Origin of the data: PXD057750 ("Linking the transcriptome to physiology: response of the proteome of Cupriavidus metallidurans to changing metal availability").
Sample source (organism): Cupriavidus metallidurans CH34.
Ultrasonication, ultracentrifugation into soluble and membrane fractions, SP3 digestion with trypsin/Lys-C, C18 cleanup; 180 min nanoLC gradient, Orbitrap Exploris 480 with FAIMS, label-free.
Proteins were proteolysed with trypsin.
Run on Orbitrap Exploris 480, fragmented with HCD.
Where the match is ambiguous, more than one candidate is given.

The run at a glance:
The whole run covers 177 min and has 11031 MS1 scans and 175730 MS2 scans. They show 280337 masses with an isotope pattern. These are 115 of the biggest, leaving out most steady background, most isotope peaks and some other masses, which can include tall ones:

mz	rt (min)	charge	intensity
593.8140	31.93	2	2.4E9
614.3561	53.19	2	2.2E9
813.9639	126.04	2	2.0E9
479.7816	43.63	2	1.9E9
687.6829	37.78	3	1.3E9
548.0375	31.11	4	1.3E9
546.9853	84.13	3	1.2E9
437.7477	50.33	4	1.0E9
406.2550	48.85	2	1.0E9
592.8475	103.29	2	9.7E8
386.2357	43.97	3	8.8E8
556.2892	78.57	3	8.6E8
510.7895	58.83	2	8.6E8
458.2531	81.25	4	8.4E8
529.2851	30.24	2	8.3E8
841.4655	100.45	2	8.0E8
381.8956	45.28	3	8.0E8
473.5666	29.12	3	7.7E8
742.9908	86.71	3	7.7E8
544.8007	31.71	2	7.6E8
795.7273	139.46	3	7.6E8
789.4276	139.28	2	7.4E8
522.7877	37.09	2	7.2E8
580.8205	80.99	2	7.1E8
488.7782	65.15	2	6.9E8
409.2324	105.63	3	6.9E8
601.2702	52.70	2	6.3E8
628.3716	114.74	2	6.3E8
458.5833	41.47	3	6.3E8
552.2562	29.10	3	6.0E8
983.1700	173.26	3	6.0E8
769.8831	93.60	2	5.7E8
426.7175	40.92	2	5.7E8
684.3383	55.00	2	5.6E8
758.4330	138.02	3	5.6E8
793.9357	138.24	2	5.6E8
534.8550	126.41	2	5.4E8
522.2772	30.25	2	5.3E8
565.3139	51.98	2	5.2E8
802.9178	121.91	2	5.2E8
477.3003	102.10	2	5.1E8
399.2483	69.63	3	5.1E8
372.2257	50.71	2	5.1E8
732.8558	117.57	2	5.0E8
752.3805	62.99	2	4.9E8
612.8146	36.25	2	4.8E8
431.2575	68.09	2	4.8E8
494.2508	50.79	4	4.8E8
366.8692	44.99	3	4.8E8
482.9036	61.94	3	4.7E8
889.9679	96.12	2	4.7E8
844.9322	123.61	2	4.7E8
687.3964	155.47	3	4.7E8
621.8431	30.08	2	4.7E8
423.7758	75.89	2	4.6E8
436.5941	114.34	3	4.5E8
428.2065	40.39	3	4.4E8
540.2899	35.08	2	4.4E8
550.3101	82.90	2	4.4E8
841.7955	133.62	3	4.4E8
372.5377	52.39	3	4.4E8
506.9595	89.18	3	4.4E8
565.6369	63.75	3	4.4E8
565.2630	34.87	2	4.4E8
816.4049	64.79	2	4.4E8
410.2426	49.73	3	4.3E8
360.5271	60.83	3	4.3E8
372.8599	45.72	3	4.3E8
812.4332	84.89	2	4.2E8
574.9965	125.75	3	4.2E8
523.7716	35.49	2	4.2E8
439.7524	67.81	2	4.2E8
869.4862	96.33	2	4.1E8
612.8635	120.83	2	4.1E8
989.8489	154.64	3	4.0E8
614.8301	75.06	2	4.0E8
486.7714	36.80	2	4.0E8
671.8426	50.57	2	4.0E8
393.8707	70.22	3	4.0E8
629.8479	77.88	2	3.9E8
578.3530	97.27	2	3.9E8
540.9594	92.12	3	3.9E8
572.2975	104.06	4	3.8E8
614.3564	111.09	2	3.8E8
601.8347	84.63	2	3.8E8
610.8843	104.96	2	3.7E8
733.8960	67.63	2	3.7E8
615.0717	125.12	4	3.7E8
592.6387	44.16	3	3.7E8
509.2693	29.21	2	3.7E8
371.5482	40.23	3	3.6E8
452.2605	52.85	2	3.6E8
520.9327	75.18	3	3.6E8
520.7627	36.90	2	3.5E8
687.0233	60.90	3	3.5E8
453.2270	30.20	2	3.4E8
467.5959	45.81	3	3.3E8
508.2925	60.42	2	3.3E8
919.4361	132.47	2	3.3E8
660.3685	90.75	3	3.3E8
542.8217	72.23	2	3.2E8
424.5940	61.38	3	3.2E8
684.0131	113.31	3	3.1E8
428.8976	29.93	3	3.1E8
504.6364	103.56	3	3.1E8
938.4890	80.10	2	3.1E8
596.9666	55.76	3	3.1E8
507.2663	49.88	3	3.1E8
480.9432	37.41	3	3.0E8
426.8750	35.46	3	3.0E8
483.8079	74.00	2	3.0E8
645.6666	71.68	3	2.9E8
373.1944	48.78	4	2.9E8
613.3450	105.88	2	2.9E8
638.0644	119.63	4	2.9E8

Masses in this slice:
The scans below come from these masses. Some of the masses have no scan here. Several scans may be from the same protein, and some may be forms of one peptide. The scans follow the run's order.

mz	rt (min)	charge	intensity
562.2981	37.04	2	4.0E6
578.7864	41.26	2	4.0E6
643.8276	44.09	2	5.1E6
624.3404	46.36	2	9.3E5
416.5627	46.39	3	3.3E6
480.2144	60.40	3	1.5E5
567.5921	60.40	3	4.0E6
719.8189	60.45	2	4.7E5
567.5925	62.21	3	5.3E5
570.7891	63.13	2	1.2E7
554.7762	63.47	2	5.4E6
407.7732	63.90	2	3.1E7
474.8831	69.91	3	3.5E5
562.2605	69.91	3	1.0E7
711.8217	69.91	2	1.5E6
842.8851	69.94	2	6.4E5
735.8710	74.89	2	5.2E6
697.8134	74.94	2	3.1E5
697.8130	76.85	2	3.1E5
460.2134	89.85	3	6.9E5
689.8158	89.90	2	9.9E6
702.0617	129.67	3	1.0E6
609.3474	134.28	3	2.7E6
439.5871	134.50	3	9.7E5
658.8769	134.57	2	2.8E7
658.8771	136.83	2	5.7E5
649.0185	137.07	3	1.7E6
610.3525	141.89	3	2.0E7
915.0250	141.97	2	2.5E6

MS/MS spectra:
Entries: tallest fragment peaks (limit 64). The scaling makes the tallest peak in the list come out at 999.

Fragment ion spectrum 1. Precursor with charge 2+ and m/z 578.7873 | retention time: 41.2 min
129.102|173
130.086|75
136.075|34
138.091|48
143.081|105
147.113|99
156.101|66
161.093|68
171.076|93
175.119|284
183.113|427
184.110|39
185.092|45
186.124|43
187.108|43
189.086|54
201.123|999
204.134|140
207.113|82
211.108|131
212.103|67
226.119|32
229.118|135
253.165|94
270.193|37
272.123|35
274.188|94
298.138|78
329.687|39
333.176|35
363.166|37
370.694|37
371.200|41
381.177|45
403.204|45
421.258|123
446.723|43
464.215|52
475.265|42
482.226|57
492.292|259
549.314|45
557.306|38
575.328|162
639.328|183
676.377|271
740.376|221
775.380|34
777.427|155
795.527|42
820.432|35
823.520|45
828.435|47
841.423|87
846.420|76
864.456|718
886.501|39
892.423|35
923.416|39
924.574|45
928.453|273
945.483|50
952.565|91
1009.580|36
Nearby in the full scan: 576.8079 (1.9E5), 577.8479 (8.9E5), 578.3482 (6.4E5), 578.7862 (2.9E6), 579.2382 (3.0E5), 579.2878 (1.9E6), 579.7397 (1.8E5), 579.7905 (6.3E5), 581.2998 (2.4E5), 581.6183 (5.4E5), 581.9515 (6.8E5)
Identified fragments:
- y1+ +R, 175.119
- y2+ +V, 274.188
- y3+ +F, 421.258
- y4+ +A, 492.292
- y5+ +M(+15.99), 639.328
- y6+ +T, 740.376
- y6++, 370.694
- y7+ +T, 841.423
- y8+ +S, 928.453
- b2+ +EV, 229.118
- y4-NH3+, 475.265
- y5-CH4SO+, 575.328
- y6-CH4SO+, 676.377
- y7-CH4SO+, 777.427
- y8-CH4SO+, 864.456
- b2-H2O+, 211.108
- b3-H2O+, 298.138
- a2+, 201.123
- ST-CO internal, 161.093
- ST-H2O internal, 171.076
- VS internal, 187.108
- ST internal, 189.086
Suggested sequence: EVSTTM(+15.99)AFVR, secure
Source protein: Pyruvate dehydrogenase E1 component (aceE, Q1LP44)

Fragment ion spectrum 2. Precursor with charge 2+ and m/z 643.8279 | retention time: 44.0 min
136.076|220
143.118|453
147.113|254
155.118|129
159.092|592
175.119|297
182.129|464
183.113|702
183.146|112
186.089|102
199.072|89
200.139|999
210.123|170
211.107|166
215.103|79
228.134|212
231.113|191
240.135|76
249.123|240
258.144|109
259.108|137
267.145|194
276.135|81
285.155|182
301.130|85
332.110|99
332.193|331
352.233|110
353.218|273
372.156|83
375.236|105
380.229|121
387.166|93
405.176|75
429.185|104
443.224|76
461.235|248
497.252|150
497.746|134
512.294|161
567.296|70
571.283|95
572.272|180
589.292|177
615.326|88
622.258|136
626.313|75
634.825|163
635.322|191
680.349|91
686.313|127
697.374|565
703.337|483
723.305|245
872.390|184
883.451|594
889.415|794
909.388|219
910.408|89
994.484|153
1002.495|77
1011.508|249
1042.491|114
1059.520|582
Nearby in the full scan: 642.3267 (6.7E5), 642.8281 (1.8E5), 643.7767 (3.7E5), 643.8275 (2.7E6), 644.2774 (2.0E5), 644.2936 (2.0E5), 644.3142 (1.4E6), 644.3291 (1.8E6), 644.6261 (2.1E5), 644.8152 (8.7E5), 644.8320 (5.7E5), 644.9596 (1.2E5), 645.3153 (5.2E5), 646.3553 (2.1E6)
Identified fragments:
- y1+ +K, 147.113
- y3+ +GQ, 332.193
- y4+ +E, 461.235
- y5+ +Q, 589.292
- y6+ +N, 703.337
- y7+ +W, 889.415
- y8+ +I, 1002.495
- y9+ +G, 1059.520
- b2+ +QV, 228.134
- b3+ +G, 285.155
- y2-NH3+, 258.144
- y4-H2O+, 443.224
- y5-H2O+, 571.283
- y5-NH3+, 572.272
- y6-NH3+, 686.313
- y7-NH3+, 872.390
- y9-NH3+, 1042.491
- b2-H2O+, 210.123
- b2-NH3+, 211.107
- b3-H2O+, 267.145
- b4-H2O+, 380.229
- b5-NH3+, 567.296
- b6-H2O+, 680.349
- a2+, 200.139
- p-H2O++, 634.825
- GQ internal, 186.089
- WN internal, 301.130
- WNQ internal, 429.185
- Imm-W, 159.092
- p-H2O++ isotope, 635.322
Suggested sequence: QVGIWNQEGQK, secure
Source protein: Pyruvate dehydrogenase E1 component (aceE, Q1LP44)

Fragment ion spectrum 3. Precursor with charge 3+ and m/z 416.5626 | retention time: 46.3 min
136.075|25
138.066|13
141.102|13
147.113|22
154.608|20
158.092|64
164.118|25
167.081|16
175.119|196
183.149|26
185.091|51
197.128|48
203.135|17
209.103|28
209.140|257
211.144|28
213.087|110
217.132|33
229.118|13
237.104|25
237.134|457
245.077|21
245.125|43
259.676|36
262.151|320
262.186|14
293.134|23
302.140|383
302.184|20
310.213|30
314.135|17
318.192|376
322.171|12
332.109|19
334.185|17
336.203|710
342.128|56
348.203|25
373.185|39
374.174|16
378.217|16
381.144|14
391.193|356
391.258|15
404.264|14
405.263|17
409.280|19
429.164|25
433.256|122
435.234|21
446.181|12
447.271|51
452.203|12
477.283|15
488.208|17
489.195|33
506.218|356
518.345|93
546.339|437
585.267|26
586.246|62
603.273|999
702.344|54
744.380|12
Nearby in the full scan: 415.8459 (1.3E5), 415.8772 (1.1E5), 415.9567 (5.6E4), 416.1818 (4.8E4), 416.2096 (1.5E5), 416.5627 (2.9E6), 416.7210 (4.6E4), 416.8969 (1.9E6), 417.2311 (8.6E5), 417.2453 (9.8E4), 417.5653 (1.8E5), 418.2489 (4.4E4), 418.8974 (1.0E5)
Identified fragments:
- y1+ +R, 175.119
- y2+ +S, 262.151
- y3+ +E, 391.193
- y4+ +D, 506.218
- y5+ +P, 603.273
- y5++, 302.140
- y6+ +V, 702.344
- b2+ +HV, 237.134
- b3+ +V, 336.203
- b4+ +P, 433.256
- b4++, 217.132
- b5+ +I, 546.339
- y1-NH3+, 158.092
- y2-NH3+, 245.125
- y3-H2O+, 373.185
- y4-H2O+, 488.208
- y4-NH3+, 489.195
- y5-H2O+, 585.267
- y5-NH3+, 586.246
- y5-H2O++, 293.134
- b3-H2O+, 318.192
- a2+, 209.140
- a4+, 405.263
- a5+, 518.345
- PI-CO internal, 183.149
- PD-CO internal, 185.091
- VP internal, 197.128
- PI internal, 211.144
- PD internal, 213.087
- DE internal, 245.077
- VPI internal, 310.213
- DES internal, 332.109
- PDE internal, 342.128
- VVPI internal, 409.280
- PDES internal, 429.164
Suggested sequence: HVVPIVPDESR, secure
Source protein: Pyruvate dehydrogenase E1 component (aceE, Q1LP44)

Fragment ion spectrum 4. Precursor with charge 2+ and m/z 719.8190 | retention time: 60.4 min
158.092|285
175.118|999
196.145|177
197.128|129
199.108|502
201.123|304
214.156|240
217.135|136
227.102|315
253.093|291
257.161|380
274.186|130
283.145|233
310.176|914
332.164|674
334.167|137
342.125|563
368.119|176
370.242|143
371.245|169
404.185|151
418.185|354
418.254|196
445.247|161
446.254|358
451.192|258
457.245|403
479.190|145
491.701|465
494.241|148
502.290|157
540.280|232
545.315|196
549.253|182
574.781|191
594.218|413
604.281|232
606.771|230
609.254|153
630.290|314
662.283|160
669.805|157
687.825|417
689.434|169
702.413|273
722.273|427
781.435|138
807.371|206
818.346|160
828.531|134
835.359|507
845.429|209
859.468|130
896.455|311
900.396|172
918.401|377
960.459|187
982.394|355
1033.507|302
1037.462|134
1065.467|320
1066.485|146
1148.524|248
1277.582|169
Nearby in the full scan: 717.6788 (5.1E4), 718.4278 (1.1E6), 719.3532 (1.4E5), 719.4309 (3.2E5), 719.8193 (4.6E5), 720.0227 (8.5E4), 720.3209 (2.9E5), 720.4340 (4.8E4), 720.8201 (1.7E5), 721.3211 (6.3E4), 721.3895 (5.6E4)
Identified fragments:
- y2+ +YK, 310.176
- y3+ +F, 457.245
- y4+ +M(+15.99), 604.281
- y6+ +QL, 845.429
- y7+ +D, 960.459
- y8++ +H, 549.253
- y9++ +D, 606.771
- b2+ +PE, 227.102
- b3+ +D, 342.125
- b4+ +H, 479.190
- b5+ +D, 594.218
- b6+ +Q, 722.273
- b7+ +L, 835.359
- b7++, 418.185
- b8+ +M(+15.99), 982.394
- b8++, 491.701
- y4-CH4SO+, 540.280
- y7-CH4SO+, 896.455
- y8-CH4SO+, 1033.507
- y10-CH4SO+, 1277.582
- y10-H2O++, 662.283
- b8-CH4SO+, 918.401
- b9-CH4SO+, 1065.467
- a2+, 199.108
- a4+, 451.192
- p-CH4SO++, 687.825
- DHD internal, 368.119
Suggested sequence: PEDHDQLM(+15.99)FYK, secure
Source protein: Pyruvate dehydrogenase E1 component (aceE, Q1LP44)

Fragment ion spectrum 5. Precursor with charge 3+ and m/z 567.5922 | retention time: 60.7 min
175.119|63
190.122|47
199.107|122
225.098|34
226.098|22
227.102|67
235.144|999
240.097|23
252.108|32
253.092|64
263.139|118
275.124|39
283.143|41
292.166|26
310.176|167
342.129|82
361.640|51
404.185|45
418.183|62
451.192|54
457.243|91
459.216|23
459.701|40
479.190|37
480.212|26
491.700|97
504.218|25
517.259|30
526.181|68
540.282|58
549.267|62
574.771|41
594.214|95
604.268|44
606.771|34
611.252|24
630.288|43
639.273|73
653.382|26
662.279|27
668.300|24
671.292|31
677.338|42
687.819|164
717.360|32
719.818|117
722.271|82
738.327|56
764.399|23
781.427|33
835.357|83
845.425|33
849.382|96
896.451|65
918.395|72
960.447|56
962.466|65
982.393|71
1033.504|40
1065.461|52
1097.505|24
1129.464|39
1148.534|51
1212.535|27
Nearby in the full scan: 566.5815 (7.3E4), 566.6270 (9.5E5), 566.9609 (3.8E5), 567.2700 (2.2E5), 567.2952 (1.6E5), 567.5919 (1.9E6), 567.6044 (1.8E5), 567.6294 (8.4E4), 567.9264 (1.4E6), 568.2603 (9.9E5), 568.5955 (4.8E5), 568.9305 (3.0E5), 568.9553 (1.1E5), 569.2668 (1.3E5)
Against scan 4, this peptide measures about 262.13 Da heavier. Recurring here: that scan's y2+, y3+, y6+, y7+ and y9++.
Identified fragments:
- y2+ +YK, 310.176
- y3+ +F, 457.243
- y5+ +LM(+15.99), 717.360
- y6+ +Q, 845.425
- y7+ +D, 960.447
- y9+ +DH, 1212.535
- y9++, 606.771
- y10++ +E, 671.292
- y11++ +P, 719.818
- y11+++, 480.212
- b2+ +YV, 263.139
- y2-H2O+, 292.166
- y4-CH4SO+, 540.282
- y6-CH4SO+, 781.427
- y7-CH4SO+, 896.451
- y8-CH4SO+, 1033.504
- y9-CH4SO+, 1148.534
- y9-CH4SO++, 574.771
- y11-CH4SO++, 687.819
- a2+, 235.144
- PE-CO internal, 199.107
- DH-CO internal, 225.098
- PE internal, 227.102
- DH internal, 253.092
- PED internal, 342.129
- PEDH internal, 479.190
- PEDHD internal, 594.214
- PEDHDQ internal, 722.271
Suggested sequence: YVPEDHDQLM(+15.99)FYK, secure
Source protein: Pyruvate dehydrogenase E1 component (aceE, Q1LP44)
Probably mixed in: NHNC(+57.02)LVLGDQSTWR/3 at m/z 567.27, with y1+ 175.119, b2+ 252.108, b4+ 526.181, y5+ 677.338, y7+ 849.382, y8+ 962.466

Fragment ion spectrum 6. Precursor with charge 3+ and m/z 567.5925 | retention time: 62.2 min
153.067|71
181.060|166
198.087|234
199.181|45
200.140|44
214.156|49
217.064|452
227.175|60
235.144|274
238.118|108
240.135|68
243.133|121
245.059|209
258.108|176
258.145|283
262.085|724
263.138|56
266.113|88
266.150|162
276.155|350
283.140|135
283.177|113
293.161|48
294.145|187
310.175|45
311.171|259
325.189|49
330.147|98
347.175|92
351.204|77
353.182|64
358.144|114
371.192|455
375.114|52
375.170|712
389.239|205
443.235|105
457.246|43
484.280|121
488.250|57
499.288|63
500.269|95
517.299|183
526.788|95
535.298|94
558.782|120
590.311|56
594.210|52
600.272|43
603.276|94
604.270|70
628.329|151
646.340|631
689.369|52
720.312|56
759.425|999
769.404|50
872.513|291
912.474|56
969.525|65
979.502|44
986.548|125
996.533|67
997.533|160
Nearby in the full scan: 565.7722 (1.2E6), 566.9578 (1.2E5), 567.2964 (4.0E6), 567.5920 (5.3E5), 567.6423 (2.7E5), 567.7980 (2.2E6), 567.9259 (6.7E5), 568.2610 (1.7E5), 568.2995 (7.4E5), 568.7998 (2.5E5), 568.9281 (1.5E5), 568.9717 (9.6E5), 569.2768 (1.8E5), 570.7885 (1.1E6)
The same precursor as scan 5, but 2 min later. The peaks in common include scan 5's b2+, y2+ and y3+.
Identified fragments:
- y2+ +YK, 310.175
- y3+ +F, 457.246
- b2+ +YV, 263.138
- b5+ +PED, 604.270
- a2+, 235.144
Suggested sequence: YVPEDHDQLM(+15.99)FYK, probable
Source protein: Pyruvate dehydrogenase E1 component (aceE, Q1LP44)
Probably mixed in: M(+15.99)NIIEQIEK/2 at m/z 567.30, with b2+ 262.085, y2+ 276.155, b3+ 375.170, y3+ 389.239, b4+ 488.250, y4+ 517.299, y5+ 646.340, y6+ 759.425, y7+ 872.513, y8+ 986.548

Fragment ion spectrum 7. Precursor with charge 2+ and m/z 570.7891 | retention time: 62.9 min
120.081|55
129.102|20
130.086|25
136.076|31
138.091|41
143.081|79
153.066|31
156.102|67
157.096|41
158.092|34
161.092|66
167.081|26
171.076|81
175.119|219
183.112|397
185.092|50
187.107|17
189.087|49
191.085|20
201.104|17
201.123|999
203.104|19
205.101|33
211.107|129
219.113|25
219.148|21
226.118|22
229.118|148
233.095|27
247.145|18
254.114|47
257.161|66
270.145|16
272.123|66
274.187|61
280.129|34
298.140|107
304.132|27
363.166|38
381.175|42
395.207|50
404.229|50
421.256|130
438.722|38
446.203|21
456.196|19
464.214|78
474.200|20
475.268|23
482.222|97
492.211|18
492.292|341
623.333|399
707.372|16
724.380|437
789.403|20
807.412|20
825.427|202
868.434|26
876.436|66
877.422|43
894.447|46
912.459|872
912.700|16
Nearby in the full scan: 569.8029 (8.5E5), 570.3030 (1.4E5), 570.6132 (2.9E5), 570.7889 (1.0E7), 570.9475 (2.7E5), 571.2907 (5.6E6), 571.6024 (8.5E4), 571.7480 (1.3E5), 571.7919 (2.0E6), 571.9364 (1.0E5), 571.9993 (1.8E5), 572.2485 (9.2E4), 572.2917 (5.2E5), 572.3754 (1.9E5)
Compared with scan 1, the neutral mass is about 16.00 Da lighter. Shared peaks include scan 1's b2+, y1+, y2+, y3+ and y4+. Shifted by that mass: scan 1's y5+ to 623.333, y6+ to 724.380, y7+ to 825.427, y8+ to 912.459.
Identified fragments:
- y1+ +R, 175.119
- y2+ +V, 274.187
- y3+ +F, 421.256
- y4+ +A, 492.292
- y5+ +M, 623.333
- y6+ +T, 724.380
- y7+ +T, 825.427
- y8+ +S, 912.459
- b2+ +EV, 229.118
- y1-NH3+, 158.092
- y2-NH3+, 257.161
- y3-NH3+, 404.229
- y4-NH3+, 475.268
- y7-H2O+, 807.412
- y8-H2O+, 894.447
- b2-H2O+, 211.107
- b3-H2O+, 298.140
- a2+, 201.123
- ST-CO internal, 161.092
- ST-H2O internal, 171.076
- TT-H2O internal, 185.092
- VS internal, 187.107
- ST internal, 189.087
- TT internal, 203.104
- TM-CO internal, 205.101
- AF internal, 219.113
- FV-CO internal, 219.148
- TM internal, 233.095
- FV internal, 247.145
- TMA internal, 304.132
- Imm-F, 120.081
Suggested sequence: EVSTTMAFVR, secure
Source protein: Pyruvate dehydrogenase E1 component (aceE, Q1LP44)

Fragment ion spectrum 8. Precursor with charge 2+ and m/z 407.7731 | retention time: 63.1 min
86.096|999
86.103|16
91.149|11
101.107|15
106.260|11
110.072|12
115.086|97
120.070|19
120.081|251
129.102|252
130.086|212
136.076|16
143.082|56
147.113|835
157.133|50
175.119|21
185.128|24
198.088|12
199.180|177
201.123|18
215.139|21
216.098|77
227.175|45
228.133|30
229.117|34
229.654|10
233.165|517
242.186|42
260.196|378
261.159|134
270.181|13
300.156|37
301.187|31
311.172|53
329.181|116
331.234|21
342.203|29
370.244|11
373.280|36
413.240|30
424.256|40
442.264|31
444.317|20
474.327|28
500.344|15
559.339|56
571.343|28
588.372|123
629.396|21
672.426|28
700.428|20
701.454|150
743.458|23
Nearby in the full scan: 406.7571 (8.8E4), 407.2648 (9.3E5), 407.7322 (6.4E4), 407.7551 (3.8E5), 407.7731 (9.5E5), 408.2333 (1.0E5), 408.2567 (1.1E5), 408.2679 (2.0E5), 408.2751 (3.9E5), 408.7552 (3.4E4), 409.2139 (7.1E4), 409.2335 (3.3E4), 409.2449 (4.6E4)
Identified fragments:
- y1+ +K, 147.113
- y2+ +L, 260.196
- y3+ +L, 373.280
- y4+ +T, 474.327
- y5+ +N, 588.372
- y6+ +L, 701.454
- b2+ +IL, 227.175
- b4+ +NT, 442.264
- y1-H2O+, 129.102
- y1-NH3+, 130.086
- y2-H2O+, 242.186
- y5-NH3+, 571.343
- b4-H2O+, 424.256
- a2+, 199.180
- NT-H2O internal, 198.088
- TL internal, 215.139
- NT internal, 216.098
- LN internal, 228.133
- LNT-H2O internal, 311.172
- LNT internal, 329.181
- Imm-L/I, 86.096
- Imm-K, 101.107
Suggested sequence: ILNTLLK, secure
Source protein: Pyruvate dehydrogenase E1 component (aceE, Q1LP44)

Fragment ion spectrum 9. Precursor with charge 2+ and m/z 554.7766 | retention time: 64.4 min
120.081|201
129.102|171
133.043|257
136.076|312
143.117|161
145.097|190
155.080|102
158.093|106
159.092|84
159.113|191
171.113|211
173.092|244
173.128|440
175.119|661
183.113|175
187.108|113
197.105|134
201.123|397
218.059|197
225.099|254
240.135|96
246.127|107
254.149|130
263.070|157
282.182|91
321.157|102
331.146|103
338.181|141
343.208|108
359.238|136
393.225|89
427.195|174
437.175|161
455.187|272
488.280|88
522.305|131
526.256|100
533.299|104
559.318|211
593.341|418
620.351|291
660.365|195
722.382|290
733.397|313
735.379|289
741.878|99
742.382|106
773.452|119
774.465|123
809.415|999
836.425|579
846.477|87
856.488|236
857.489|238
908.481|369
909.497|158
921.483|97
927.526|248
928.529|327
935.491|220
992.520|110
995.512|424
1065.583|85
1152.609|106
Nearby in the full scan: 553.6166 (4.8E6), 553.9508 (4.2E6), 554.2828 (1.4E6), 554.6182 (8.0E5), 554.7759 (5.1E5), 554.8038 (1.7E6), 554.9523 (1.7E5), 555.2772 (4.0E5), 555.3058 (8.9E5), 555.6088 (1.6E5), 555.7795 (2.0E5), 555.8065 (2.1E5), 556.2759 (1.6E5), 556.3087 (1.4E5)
Identified fragments:
- y1+ +R, 175.119
- y3+ +PA, 343.208
- y7+, 733.397
- y8+ +L, 846.477
- b2+ +M(+15.99)D, 263.070
- y1-NH3+, 158.093
- Imm-Y, 136.076
Suggested sequence: M(+15.99)DLGGYLPAR, probable
Source protein: Pyruvate dehydrogenase E1 component (aceE, Q1LP44)
Probably mixed in: LSVSEAALYR/2 at m/z 554.80, with b2+ 201.123, y2+ 338.181, y4+ 522.305, y5+ 593.341, y6+ 722.382, y7+ 809.415, y8+ 908.481, y9+ 995.512

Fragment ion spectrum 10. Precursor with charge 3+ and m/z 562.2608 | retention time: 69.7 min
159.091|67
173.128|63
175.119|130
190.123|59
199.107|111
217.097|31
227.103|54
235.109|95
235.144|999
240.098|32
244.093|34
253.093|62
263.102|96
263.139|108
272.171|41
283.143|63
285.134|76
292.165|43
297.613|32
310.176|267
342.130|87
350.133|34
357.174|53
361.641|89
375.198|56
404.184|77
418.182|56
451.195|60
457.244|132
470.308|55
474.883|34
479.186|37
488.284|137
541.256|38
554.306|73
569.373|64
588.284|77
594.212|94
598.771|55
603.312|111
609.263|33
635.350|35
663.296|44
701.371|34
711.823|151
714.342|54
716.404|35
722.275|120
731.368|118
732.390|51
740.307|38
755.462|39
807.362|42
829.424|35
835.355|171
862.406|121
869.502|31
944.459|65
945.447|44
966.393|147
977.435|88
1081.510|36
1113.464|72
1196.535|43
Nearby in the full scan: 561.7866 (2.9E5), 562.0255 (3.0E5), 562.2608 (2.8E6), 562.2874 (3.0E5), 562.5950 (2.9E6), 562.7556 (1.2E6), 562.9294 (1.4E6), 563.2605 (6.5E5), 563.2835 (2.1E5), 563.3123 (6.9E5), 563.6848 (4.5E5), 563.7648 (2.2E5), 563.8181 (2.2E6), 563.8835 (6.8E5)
Compared with scan 5, this peptide measures about 15.99 Da lighter. Recurring here: scan 5's b2+, y2+ and y3+. Shifted by that mass, divided by the ion's charge: that scan's y5+ to 701.371, y6+ to 829.424, y7+ to 944.459, y9+ to 1196.535, y9++ to 598.771.
Identified fragments:
- y2+ +YK, 310.176
- y3+ +F, 457.244
- y4+ +M, 588.284
- y5+ +L, 701.371
- y6+ +Q, 829.424
- y7+ +D, 944.459
- y8+ +H, 1081.510
- y8++, 541.256
- y9+ +D, 1196.535
- y9++, 598.771
- y10++ +E, 663.296
- y11++ +P, 711.823
- y11+++, 474.883
- b2+ +YV, 263.139
- y2-H2O+, 292.165
- b8-H2O+, 966.393
- a2+, 235.144
- PE-CO internal, 199.107
- PE internal, 227.103
- DQ internal, 244.093
- DH internal, 253.093
- PED internal, 342.130
- DQL internal, 357.174
- PEDH internal, 479.186
- PEDHD internal, 594.212
- PEDHDQ internal, 722.275
Suggested sequence: YVPEDHDQLMFYK, secure
Source protein: Pyruvate dehydrogenase E1 component (aceE, Q1LP44)
Probably mixed in: FDMQDLAER/2 at m/z 562.76, with y1+ 175.119, b2+ 263.102, y3+ 375.198, y4+ 488.284, y5+ 603.312, y6+ 731.368, y7+ 862.406, y8+ 977.435

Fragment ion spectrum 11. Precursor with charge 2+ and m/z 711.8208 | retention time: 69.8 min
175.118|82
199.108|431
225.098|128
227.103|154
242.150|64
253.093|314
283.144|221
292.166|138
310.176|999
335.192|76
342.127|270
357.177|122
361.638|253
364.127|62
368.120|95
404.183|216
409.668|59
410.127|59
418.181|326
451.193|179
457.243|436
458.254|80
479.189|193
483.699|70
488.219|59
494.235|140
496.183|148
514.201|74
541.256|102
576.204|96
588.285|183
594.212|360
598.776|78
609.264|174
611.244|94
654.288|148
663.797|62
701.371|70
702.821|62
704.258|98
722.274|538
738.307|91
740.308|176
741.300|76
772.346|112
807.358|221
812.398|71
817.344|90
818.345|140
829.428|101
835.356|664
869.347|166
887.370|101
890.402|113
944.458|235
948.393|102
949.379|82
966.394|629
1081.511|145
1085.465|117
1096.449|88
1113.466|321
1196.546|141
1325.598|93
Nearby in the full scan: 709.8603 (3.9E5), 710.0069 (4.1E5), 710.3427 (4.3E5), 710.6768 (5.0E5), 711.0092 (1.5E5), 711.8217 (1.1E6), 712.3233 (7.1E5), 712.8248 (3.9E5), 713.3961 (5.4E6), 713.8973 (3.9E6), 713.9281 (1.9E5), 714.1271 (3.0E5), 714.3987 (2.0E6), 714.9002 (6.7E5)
Compared with scan 4, the neutral mass is about 16.00 Da lighter. Recurring here: that scan's b3+, b4+, b5+, b6+, b7+, b7++, y2+ and y3+. Moved by the same mass, divided by the ion's charge: that scan's b8+ to 966.394, b8++ to 483.699, y4+ to 588.285, y6+ to 829.428, y7+ to 944.458.
Identified fragments:
- y2+ +YK, 310.176
- y3+ +F, 457.243
- y4+ +M, 588.285
- y5+ +L, 701.371
- y6+ +Q, 829.428
- y7+ +D, 944.458
- y8+ +H, 1081.511
- y8++, 541.256
- y9+ +D, 1196.546
- y9++, 598.776
- y10+ +E, 1325.598
- b2+ +PE, 227.103
- b3+ +D, 342.127
- b4+ +H, 479.189
- b5+ +D, 594.212
- b6+ +Q, 722.274
- b6++, 361.638
- b7+ +L, 835.356
- b7++, 418.181
- b8+ +M, 966.394
- b8++, 483.699
- b9+ +F, 1113.466
- y2-H2O+, 292.166
- y6-NH3+, 812.398
- y10-H2O++, 654.288
- b5-H2O+, 576.204
- b6-H2O+, 704.258
- b7-H2O+, 817.344
- b7-NH3+, 818.345
- b7-NH3++, 409.668
- b8-H2O+, 948.393
- b8-NH3+, 949.379
- b9-NH3+, 1096.449
- a2+, 199.108
- a4+, 451.193
- a7+, 807.358
- a9+, 1085.465
- p-H2O++, 702.821
- DH-CO internal, 225.098
- QL internal, 242.150
- DH internal, 253.093
- DQL internal, 357.177
- DHD internal, 368.120
- DQLM internal, 488.219
- HDQL internal, 494.235
Suggested sequence: PEDHDQLMFYK, secure
Source protein: Pyruvate dehydrogenase E1 component (aceE, Q1LP44)

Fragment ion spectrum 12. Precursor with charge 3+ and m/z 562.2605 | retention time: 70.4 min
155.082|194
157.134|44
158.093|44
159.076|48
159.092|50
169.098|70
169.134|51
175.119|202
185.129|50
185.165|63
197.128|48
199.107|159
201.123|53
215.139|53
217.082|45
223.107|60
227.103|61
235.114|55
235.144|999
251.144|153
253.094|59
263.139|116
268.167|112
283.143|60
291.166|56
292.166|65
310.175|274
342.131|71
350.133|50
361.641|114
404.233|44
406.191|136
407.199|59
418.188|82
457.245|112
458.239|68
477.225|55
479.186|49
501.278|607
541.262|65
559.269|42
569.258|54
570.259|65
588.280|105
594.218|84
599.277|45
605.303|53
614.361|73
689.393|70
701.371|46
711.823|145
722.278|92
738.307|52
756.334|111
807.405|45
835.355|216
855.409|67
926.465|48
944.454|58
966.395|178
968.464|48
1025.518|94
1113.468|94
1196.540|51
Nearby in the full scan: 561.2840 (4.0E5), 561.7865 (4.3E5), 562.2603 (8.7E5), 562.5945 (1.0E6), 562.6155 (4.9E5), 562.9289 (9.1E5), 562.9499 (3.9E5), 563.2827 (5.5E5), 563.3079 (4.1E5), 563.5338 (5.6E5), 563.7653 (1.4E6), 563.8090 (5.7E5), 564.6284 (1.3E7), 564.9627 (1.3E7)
Same precursor as scan 10. Recurring here: that scan's y2+, y3+, y4+, y5+, y7+, y8++, y9+ and y11++.
Identified fragments:
- y2+ +YK, 310.175
- y3+ +F, 457.245
- y4+ +M, 588.280
- y5+ +L, 701.371
- y7+ +DQ, 944.454
- y8++ +H, 541.262
- y9+ +D, 1196.540
- y11++ +PE, 711.823
- b2+ +YV, 263.139
- y2-H2O+, 292.166
- b8-H2O+, 966.395
- a2+, 235.144
- PED internal, 342.131
- PEDH internal, 479.186
- PEDHD internal, 594.218
- PEDHDQ internal, 722.278
Suggested sequence: YVPEDHDQLMFYK, secure
Source protein: Pyruvate dehydrogenase E1 component (aceE, Q1LP44)

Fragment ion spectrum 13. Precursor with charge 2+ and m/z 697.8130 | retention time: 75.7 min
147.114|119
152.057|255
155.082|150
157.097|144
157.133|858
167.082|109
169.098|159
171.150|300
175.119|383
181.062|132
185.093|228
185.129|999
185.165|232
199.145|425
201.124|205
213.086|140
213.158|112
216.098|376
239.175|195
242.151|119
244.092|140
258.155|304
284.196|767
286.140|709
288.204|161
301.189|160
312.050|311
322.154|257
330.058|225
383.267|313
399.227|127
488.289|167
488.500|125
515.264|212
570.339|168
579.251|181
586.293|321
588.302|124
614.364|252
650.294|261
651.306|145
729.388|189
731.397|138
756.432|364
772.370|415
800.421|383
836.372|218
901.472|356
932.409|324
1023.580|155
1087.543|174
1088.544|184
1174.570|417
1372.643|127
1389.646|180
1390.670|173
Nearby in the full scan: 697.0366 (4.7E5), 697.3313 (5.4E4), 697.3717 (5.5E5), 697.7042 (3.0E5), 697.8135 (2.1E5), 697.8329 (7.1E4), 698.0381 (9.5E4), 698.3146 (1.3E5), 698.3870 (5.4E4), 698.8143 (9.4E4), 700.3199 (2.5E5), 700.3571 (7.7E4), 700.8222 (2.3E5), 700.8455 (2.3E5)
Identified fragments:
- y1+ +R, 175.119
- y2+ +M(+15.99), 322.154
- y5+ +AAD, 579.251
- y6+ +A, 650.294
- y7+ +W, 836.372
- b3+ +IGD, 286.140
- b4+ +L, 399.227
- y2-CH4SO+, 258.155
- y6-CH4SO+, 586.293
- y7-CH4SO+, 772.370
- y8-CH4SO+, 932.409
Suggested sequence: IGDLC(+57.02)WAAADM(+15.99)R, probable
Source protein: Pyruvate dehydrogenase E1 component (aceE, Q1LP44)

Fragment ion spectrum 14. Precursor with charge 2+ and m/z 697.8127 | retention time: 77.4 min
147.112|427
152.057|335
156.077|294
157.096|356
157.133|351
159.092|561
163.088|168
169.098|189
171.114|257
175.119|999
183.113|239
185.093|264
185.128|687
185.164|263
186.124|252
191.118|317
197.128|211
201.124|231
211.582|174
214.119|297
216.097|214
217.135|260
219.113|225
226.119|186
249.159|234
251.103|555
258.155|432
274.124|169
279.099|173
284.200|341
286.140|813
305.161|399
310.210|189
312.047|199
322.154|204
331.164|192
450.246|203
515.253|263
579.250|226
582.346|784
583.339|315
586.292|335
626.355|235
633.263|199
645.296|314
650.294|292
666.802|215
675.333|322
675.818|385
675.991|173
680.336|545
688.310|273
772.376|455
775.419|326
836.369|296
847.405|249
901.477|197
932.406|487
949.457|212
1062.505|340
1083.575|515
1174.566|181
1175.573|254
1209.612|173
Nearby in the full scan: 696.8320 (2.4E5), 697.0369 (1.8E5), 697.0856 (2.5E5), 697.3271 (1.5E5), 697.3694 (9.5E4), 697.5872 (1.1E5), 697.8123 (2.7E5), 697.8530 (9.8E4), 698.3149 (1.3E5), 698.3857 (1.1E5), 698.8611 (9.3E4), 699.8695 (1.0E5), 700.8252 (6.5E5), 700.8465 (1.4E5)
The same precursor as scan 13, but 2 min later. The peaks in common include that scan's b3+, y1+, y2+, y5+, y6+ and y7+.
Identified fragments:
- y1+ +R, 175.119
- y2+ +M(+15.99), 322.154
- y5+ +AAD, 579.250
- y6+ +A, 650.294
- y7+ +W, 836.369
- b2+ +IG, 171.114
- b3+ +D, 286.140
- y2-CH4SO+, 258.155
- y5-CH4SO+, 515.253
- y6-CH4SO+, 586.292
- y6-NH3+, 633.263
- y7-CH4SO+, 772.376
- y8-CH4SO+, 932.406
- Imm-W, 159.092
Suggested sequence: IGDLC(+57.02)WAAADM(+15.99)R, secure
Source protein: Pyruvate dehydrogenase E1 component (aceE, Q1LP44)

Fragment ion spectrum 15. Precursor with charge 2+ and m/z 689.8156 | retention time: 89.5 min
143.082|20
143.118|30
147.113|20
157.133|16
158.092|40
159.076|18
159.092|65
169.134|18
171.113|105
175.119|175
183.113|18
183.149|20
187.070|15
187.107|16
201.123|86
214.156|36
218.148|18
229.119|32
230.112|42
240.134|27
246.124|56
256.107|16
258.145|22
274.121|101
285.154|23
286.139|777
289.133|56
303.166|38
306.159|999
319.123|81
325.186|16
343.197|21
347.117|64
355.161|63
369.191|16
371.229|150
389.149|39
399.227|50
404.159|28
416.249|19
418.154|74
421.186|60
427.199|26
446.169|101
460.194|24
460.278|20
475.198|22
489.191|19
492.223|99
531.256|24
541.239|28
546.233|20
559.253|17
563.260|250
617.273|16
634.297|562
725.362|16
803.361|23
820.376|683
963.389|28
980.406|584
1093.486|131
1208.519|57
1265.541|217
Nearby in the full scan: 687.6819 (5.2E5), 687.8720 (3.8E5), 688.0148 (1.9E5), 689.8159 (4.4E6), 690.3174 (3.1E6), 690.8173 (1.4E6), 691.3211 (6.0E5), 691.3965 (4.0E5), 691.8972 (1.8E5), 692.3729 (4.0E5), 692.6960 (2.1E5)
Relative to scan 14, this peptide measures about 15.99 Da lighter. Recurring here: that scan's b2+, b3+ and y1+. Moved by the same mass: scan 14's y2+ to 306.159, y5+ to 563.260, y6+ to 634.297, y7+ to 820.376.
Identified fragments:
- y1+ +R, 175.119
- y2+ +M, 306.159
- y3+ +D, 421.186
- y4+ +A, 492.223
- y5+ +A, 563.260
- y6+ +A, 634.297
- y7+ +W, 820.376
- y8+ +C(+57.02), 980.406
- y9+ +L, 1093.486
- y10+ +D, 1208.519
- y11+ +G, 1265.541
- b2+ +IG, 171.113
- b3+ +D, 286.139
- b4+ +L, 399.227
- b5+ +C(+57.02), 559.253
- y1-NH3+, 158.092
- y2-NH3+, 289.133
- y3-NH3+, 404.159
- y4-NH3+, 475.198
- y5-NH3+, 546.233
- y6-NH3+, 617.273
- y8-NH3+, 963.389
- b5-H2O+, 541.239
- a2+, 143.118
- a3+, 258.145
- a4+, 371.229
- a5+, 531.256
- AA internal, 143.082
- AD-CO internal, 159.076
- AD internal, 187.070
- DL-CO internal, 201.123
- DL internal, 229.119
- LC(+57.02) internal, 274.121
- C(+57.02)W-CO internal, 319.123
- C(+57.02)W internal, 347.117
- DLC(+57.02) internal, 389.149
- C(+57.02)WA internal, 418.154
- GDLC(+57.02) internal, 446.169
- C(+57.02)WAA internal, 489.191
- Imm-W, 159.092
Suggested sequence: IGDLC(+57.02)WAAADMR, secure
Source protein: Pyruvate dehydrogenase E1 component (aceE, Q1LP44)

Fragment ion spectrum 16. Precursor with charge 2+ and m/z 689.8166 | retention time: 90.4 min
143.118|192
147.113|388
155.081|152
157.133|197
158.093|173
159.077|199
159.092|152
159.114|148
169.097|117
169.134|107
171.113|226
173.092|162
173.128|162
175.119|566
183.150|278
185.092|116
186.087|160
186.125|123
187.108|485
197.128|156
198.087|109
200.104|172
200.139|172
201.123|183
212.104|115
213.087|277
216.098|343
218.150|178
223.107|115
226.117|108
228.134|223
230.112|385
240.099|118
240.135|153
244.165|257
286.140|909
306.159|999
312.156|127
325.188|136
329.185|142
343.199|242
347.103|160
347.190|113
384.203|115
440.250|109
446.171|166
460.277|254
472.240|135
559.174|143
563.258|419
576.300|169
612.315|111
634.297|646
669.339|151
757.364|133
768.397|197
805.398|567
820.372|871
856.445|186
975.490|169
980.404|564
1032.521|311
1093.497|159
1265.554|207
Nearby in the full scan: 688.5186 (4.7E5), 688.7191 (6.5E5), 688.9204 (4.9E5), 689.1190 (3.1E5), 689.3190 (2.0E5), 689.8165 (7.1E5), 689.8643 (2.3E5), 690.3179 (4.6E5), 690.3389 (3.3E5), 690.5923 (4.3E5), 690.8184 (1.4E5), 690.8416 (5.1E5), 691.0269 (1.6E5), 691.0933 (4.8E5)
Same precursor as scan 15. Shared peaks include scan 15's y1+, y2+, y5+, y6+, y7+, y8+, y9+ and y11+.
Identified fragments:
- y1+ +R, 175.119
- y2+ +M, 306.159
- y5+ +AAD, 563.258
- y6+ +A, 634.297
- y7+ +W, 820.372
- y8+ +C(+57.02), 980.404
- y9+ +L, 1093.497
- y11+ +GD, 1265.554
- b2+ +IG, 171.113
- b3+ +D, 286.140
- y1-NH3+, 158.093
- a2+, 143.118
- GDLC(+57.02) internal, 446.171
- Imm-W, 159.092
Suggested sequence: IGDLC(+57.02)WAAADMR, secure
Source protein: Pyruvate dehydrogenase E1 component (aceE, Q1LP44)

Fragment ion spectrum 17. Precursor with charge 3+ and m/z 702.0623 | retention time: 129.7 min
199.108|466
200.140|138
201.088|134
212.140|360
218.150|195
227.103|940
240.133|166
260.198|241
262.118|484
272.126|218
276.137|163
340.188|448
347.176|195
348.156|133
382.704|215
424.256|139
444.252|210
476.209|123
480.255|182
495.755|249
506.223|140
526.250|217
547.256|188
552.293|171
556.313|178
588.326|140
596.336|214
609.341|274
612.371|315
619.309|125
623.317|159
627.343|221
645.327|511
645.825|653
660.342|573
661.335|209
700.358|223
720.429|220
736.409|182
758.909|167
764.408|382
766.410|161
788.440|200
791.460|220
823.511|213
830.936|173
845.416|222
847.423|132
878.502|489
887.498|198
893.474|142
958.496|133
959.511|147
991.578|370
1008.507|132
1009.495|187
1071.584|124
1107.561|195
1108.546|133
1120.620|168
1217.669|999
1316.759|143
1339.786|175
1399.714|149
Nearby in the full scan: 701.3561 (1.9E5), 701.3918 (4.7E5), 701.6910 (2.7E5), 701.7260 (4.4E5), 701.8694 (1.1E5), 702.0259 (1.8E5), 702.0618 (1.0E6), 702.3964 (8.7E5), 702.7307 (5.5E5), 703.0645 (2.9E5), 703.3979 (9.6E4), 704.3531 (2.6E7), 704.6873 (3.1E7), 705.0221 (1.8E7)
Identified fragments:
- y2+ +IK, 260.198
- y6+, 720.429
- y7+ +A, 791.460
- y8+ +S, 878.502
- y9+ +L, 991.578
- y10+ +E, 1120.620
- y11+ +P, 1217.669
- y11++, 609.341
- y12+ +V, 1316.759
- b2+ +M(+15.99)K, 276.137
- b3+ +A, 347.176
- b4+ +E, 476.209
- b5+ +A, 547.256
- b6+ +L, 660.342
- b7+ +K, 788.440
- b8+ +V, 887.498
- b8++, 444.252
- b14++, 766.410
- b15++ +E, 830.936
- y10-NH3++, 552.293
- b2-CH4SO+, 212.140
- b6-CH4SO+, 596.336
- AEA internal, 272.126
- PEL internal, 340.188
- AFE internal, 348.156
- PELSAF internal, 645.327
Suggested sequence: M(+15.99)KAEALKVPELSAFEALIK, secure
Source protein: Pyruvate dehydrogenase E1 component (aceE, Q1LP44)

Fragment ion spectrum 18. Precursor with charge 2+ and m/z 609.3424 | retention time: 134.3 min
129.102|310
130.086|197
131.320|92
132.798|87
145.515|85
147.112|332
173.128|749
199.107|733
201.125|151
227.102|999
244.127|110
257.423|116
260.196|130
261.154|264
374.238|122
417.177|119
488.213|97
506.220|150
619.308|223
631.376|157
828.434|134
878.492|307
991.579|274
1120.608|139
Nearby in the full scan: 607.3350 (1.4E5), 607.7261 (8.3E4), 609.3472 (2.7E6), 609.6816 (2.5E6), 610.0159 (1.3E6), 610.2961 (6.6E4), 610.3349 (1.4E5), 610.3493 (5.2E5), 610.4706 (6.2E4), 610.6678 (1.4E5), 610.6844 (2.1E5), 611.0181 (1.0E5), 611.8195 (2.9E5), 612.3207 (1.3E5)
Relative to scan 17, this peptide measures about 886.49 Da lighter. Recurring here: scan 17's y2+, y8+ and y9+.
Identified fragments:
- y1+ +K, 147.112
- y2+ +I, 260.196
- y8+, 878.492
- y9+ +L, 991.579
- b2+ +PE, 227.102
- y1-H2O+, 129.102
- y1-NH3+, 130.086
- a2+, 199.107
Suggested sequence: PELSAFEALIK, secure
Source protein: Pyruvate dehydrogenase E1 component (aceE, Q1LP44)

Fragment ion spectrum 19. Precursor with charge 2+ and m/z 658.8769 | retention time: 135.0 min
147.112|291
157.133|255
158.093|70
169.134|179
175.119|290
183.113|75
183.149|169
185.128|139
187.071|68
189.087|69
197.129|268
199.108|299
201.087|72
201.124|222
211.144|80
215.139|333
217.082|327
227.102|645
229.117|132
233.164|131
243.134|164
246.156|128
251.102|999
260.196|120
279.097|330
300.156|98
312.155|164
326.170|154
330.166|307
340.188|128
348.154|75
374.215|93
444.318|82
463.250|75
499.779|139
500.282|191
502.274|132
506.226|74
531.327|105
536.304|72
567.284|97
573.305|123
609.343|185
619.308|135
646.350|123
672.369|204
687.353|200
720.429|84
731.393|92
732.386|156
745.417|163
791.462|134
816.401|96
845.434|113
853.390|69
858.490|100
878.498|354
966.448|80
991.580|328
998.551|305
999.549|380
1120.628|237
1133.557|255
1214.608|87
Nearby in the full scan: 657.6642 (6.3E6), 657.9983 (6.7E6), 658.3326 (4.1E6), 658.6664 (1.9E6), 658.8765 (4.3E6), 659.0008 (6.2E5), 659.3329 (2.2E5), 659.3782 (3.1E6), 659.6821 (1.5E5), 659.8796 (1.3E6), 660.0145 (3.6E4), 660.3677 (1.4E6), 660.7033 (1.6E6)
Relative to scan 18, the neutral mass is about 99.07 Da heavier. Recurring here: that scan's y1+, y2+, y8+ and y9+. Shifted by that mass: scan 18's b2+ to 326.170 (b3+ here).
Identified fragments:
- y1+ +K, 147.112
- y2+ +I, 260.196
- y4+ +AL, 444.318
- y6+ +FE, 720.429
- y7+ +A, 791.462
- y8+ +S, 878.498
- y9+ +L, 991.580
- y10+ +E, 1120.628
- y11++ +P, 609.343
- b2+ +VP, 197.129
- b3+ +E, 326.170
- a2+, 169.134
- ELS-H2O internal, 312.155
- ELS internal, 330.166
- PEL internal, 340.188
- AFE internal, 348.154
Suggested sequence: VPELSAFEALIK, secure
Source protein: Pyruvate dehydrogenase E1 component (aceE, Q1LP44)

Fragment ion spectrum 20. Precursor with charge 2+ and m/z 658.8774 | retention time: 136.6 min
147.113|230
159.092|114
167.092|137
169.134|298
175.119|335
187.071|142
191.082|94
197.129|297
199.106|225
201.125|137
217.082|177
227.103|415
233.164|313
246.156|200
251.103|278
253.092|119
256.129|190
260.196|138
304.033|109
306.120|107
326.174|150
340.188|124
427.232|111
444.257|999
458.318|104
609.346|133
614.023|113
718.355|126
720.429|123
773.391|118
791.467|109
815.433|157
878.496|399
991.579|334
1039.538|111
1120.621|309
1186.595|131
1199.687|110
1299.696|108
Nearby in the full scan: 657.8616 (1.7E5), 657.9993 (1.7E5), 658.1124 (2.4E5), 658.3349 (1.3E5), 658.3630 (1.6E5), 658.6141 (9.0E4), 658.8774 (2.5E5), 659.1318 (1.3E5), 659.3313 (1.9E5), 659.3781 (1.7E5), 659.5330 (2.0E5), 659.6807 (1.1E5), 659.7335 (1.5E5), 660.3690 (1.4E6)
The same precursor as scan 19, but 2 min later. Recurring here: that scan's y1+, y2+, y6+, y7+, y8+, y9+, y10+ and y11++.
Identified fragments:
- y1+ +K, 147.113
- y2+ +I, 260.196
- y6+, 720.429
- y7+ +A, 791.467
- y8+ +S, 878.496
- y9+ +L, 991.579
- y10+ +E, 1120.621
- y11++ +P, 609.346
- b2+ +VP, 197.129
- b3+ +E, 326.174
- y11-H2O+, 1199.687
- b10-H2O+, 1039.538
- a2+, 169.134
- PEL internal, 340.188
Suggested sequence: VPELSAFEALIK, secure
Source protein: Pyruvate dehydrogenase E1 component (aceE, Q1LP44)

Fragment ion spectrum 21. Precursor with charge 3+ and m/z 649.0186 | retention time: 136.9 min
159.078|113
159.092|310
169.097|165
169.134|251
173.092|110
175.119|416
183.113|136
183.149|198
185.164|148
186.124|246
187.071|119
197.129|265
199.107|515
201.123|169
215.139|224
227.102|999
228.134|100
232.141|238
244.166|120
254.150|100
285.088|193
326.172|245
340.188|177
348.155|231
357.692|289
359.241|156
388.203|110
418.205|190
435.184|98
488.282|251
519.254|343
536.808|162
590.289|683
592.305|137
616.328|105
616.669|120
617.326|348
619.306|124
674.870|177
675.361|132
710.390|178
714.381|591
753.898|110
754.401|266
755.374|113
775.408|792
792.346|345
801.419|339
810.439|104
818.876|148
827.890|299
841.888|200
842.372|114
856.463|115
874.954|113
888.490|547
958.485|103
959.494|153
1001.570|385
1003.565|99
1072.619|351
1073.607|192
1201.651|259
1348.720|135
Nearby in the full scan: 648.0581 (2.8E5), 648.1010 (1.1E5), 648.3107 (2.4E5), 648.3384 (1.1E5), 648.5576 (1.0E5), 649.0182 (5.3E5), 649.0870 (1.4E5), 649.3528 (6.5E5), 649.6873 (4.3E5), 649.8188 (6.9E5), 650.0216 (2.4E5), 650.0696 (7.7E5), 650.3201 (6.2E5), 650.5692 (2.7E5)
Against scan 20, the neutral mass is about 628.29 Da heavier. Recurring here: scan 20's b2+ and b3+. Shifted by that mass: scan 20's y1+ to 775.408 (y7+ here), y2+ to 888.490 (y8+ here), y6+ to 1348.720 (y12+ here).
Identified fragments:
- y1+ +R, 175.119
- y2+ +G, 232.141
- y4+ +GE, 418.205
- y5+ +T, 519.254
- y6+ +A, 590.289
- y7+ +K(+57.02), 775.408
- y7++, 388.203
- y8+ +I, 888.490
- y9+ +L, 1001.570
- y10+ +A, 1072.619
- y10++, 536.808
- y11+ +E, 1201.651
- y12+ +F, 1348.720
- y12++, 674.870
- y13++ +A, 710.390
- y14++ +S, 753.898
- y15++ +L, 810.439
- y16++ +E, 874.954
- b2+ +VP, 197.129
- b3+ +E, 326.172
- a2+, 169.134
- PEL internal, 340.188
- AFE internal, 348.155
- SAFE internal, 435.184
Suggested sequence: VPELSAFEALIK(+57.02)ATGEGR, probable
Source protein: Pyruvate dehydrogenase E1 component (aceE, Q1LP44)

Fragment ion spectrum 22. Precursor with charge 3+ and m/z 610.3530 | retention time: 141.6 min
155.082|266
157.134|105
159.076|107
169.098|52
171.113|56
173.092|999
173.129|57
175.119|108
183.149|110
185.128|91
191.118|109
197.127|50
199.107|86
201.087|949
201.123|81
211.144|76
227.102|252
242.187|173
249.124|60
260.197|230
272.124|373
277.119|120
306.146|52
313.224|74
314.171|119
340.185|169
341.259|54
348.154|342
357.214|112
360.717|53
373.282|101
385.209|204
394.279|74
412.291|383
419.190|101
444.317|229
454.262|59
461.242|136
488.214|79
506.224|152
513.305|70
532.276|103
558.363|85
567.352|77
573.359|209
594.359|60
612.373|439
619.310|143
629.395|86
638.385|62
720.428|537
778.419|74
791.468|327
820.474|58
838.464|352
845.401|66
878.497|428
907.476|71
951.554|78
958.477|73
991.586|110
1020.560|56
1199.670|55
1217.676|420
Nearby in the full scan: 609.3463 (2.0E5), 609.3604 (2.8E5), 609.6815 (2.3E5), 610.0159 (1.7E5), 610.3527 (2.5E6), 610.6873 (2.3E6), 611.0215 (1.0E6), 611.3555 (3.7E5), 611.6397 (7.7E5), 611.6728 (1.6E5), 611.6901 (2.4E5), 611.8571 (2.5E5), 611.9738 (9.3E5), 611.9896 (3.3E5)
Relative to scan 20, the neutral mass is about 512.30 Da heavier. The peaks in common include scan 20's y2+, y6+, y7+, y8+ and y9+. Moved by the same mass: that scan's b3+ to 838.464 (b8+ here).
Identified fragments:
- y2+ +IK, 260.197
- y3+ +L, 373.282
- y4+ +A, 444.317
- y5+ +E, 573.359
- y6+ +F, 720.428
- y6++, 360.717
- y7+ +A, 791.468
- y8+ +S, 878.497
- y9+ +L, 991.586
- y11+ +PE, 1217.676
- b2+ +AE, 201.087
- b3+ +A, 272.124
- b4+ +L, 385.209
- b5+ +K, 513.305
- b6+ +V, 612.373
- b8+ +PE, 838.464
- b9+ +L, 951.554
- y2-H2O+, 242.187
- y11-H2O+, 1199.670
- b6-H2O+, 594.359
- b10-H2O+, 1020.560
- a2+, 173.092
- a4+, 357.214
- AL-CO internal, 157.134
- SA internal, 159.076
- LS-CO internal, 173.129
- AL internal, 185.128
- VP internal, 197.127
- PE-CO internal, 199.107
- LS internal, 201.123
- PE internal, 227.102
- FE-CO internal, 249.124
- FE internal, 277.119
- SAF internal, 306.146
- ALK internal, 313.224
- EAL internal, 314.171
- PEL internal, 340.185
- AFE internal, 348.154
- ALKV internal, 412.291
- AFEA internal, 419.190
- FEAL internal, 461.242
Suggested sequence: AEALKVPELSAFEALIK, secure
Source protein: Pyruvate dehydrogenase E1 component (aceE, Q1LP44)

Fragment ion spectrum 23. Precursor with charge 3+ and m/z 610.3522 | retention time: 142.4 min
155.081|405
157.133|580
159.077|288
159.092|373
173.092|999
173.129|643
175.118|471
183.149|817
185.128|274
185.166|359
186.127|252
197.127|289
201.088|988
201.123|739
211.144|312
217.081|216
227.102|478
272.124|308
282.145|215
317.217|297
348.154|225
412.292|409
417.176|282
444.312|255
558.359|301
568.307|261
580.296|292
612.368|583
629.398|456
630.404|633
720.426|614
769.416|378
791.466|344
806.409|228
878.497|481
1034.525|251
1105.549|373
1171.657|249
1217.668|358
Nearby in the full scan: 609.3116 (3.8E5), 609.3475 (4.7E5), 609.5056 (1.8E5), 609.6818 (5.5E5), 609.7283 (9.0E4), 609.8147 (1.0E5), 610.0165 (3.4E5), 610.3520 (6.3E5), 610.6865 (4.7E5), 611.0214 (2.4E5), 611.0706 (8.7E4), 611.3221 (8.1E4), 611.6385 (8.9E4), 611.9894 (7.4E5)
Same precursor as scan 22. Recurring here: scan 22's b2+, b3+, b6+, y4+, y6+, y7+, y8+ and y11+.
Identified fragments:
- y4+, 444.312
- y6+ +FE, 720.426
- y7+ +A, 791.466
- y8+ +S, 878.497
- y11+ +PEL, 1217.668
- b2+ +AE, 201.088
- b3+ +A, 272.124
- b6+ +LKV, 612.368
- a2+, 173.092
- AFE internal, 348.154
- ALKV internal, 412.292
Suggested sequence: AEALKVPELSAFEALIK, probable
Source protein: Pyruvate dehydrogenase E1 component (aceE, Q1LP44)

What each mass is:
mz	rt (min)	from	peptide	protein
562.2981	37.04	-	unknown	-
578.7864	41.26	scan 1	EVSTTM(+15.99)AFVR	aceE
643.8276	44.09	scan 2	QVGIWNQEGQK	aceE
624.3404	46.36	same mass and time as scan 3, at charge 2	HVVPIVPDESR	aceE
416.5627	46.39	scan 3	HVVPIVPDESR	aceE
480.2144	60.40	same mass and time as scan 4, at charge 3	PEDHDQLM(+15.99)FYK	aceE
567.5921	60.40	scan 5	YVPEDHDQLM(+15.99)FYK	aceE
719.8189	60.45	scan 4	PEDHDQLM(+15.99)FYK	aceE
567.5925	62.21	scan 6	YVPEDHDQLM(+15.99)FYK	aceE
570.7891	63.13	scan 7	EVSTTMAFVR	aceE
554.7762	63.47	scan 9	M(+15.99)DLGGYLPAR	aceE
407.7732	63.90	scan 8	ILNTLLK	aceE
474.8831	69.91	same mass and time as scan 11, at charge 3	PEDHDQLMFYK	aceE
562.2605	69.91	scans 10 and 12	YVPEDHDQLMFYK	aceE
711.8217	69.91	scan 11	PEDHDQLMFYK	aceE
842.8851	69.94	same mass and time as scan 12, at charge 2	YVPEDHDQLMFYK	aceE
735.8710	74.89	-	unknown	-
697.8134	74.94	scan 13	IGDLC(+57.02)WAAADM(+15.99)R	aceE
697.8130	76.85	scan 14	IGDLC(+57.02)WAAADM(+15.99)R	aceE
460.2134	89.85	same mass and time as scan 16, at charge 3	IGDLC(+57.02)WAAADMR	aceE
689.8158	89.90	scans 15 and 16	IGDLC(+57.02)WAAADMR	aceE
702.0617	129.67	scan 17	M(+15.99)KAEALKVPELSAFEALIK	aceE
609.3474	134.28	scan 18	PELSAFEALIK	aceE
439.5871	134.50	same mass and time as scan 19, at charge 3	VPELSAFEALIK	aceE
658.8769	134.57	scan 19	VPELSAFEALIK	aceE
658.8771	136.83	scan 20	VPELSAFEALIK	aceE
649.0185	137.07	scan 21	VPELSAFEALIK(+57.02)ATGEGR	aceE
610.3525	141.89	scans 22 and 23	AEALKVPELSAFEALIK	aceE
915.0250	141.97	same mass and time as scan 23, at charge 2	AEALKVPELSAFEALIK	aceE

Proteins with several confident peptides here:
- Scans 1, 2, 3, 4, 5, 6, 7, 8, 9, 10, 11, 12, 13, 14, 15, 16, 17, 18, 19, 20, 21, 22 and 23: 13 peptides of Pyruvate dehydrogenase E1 component (aceE, Q1LP44). These scans cover residues 462-471, 473-514, 521-531, 541-564 and 614-625 of its 895 residues.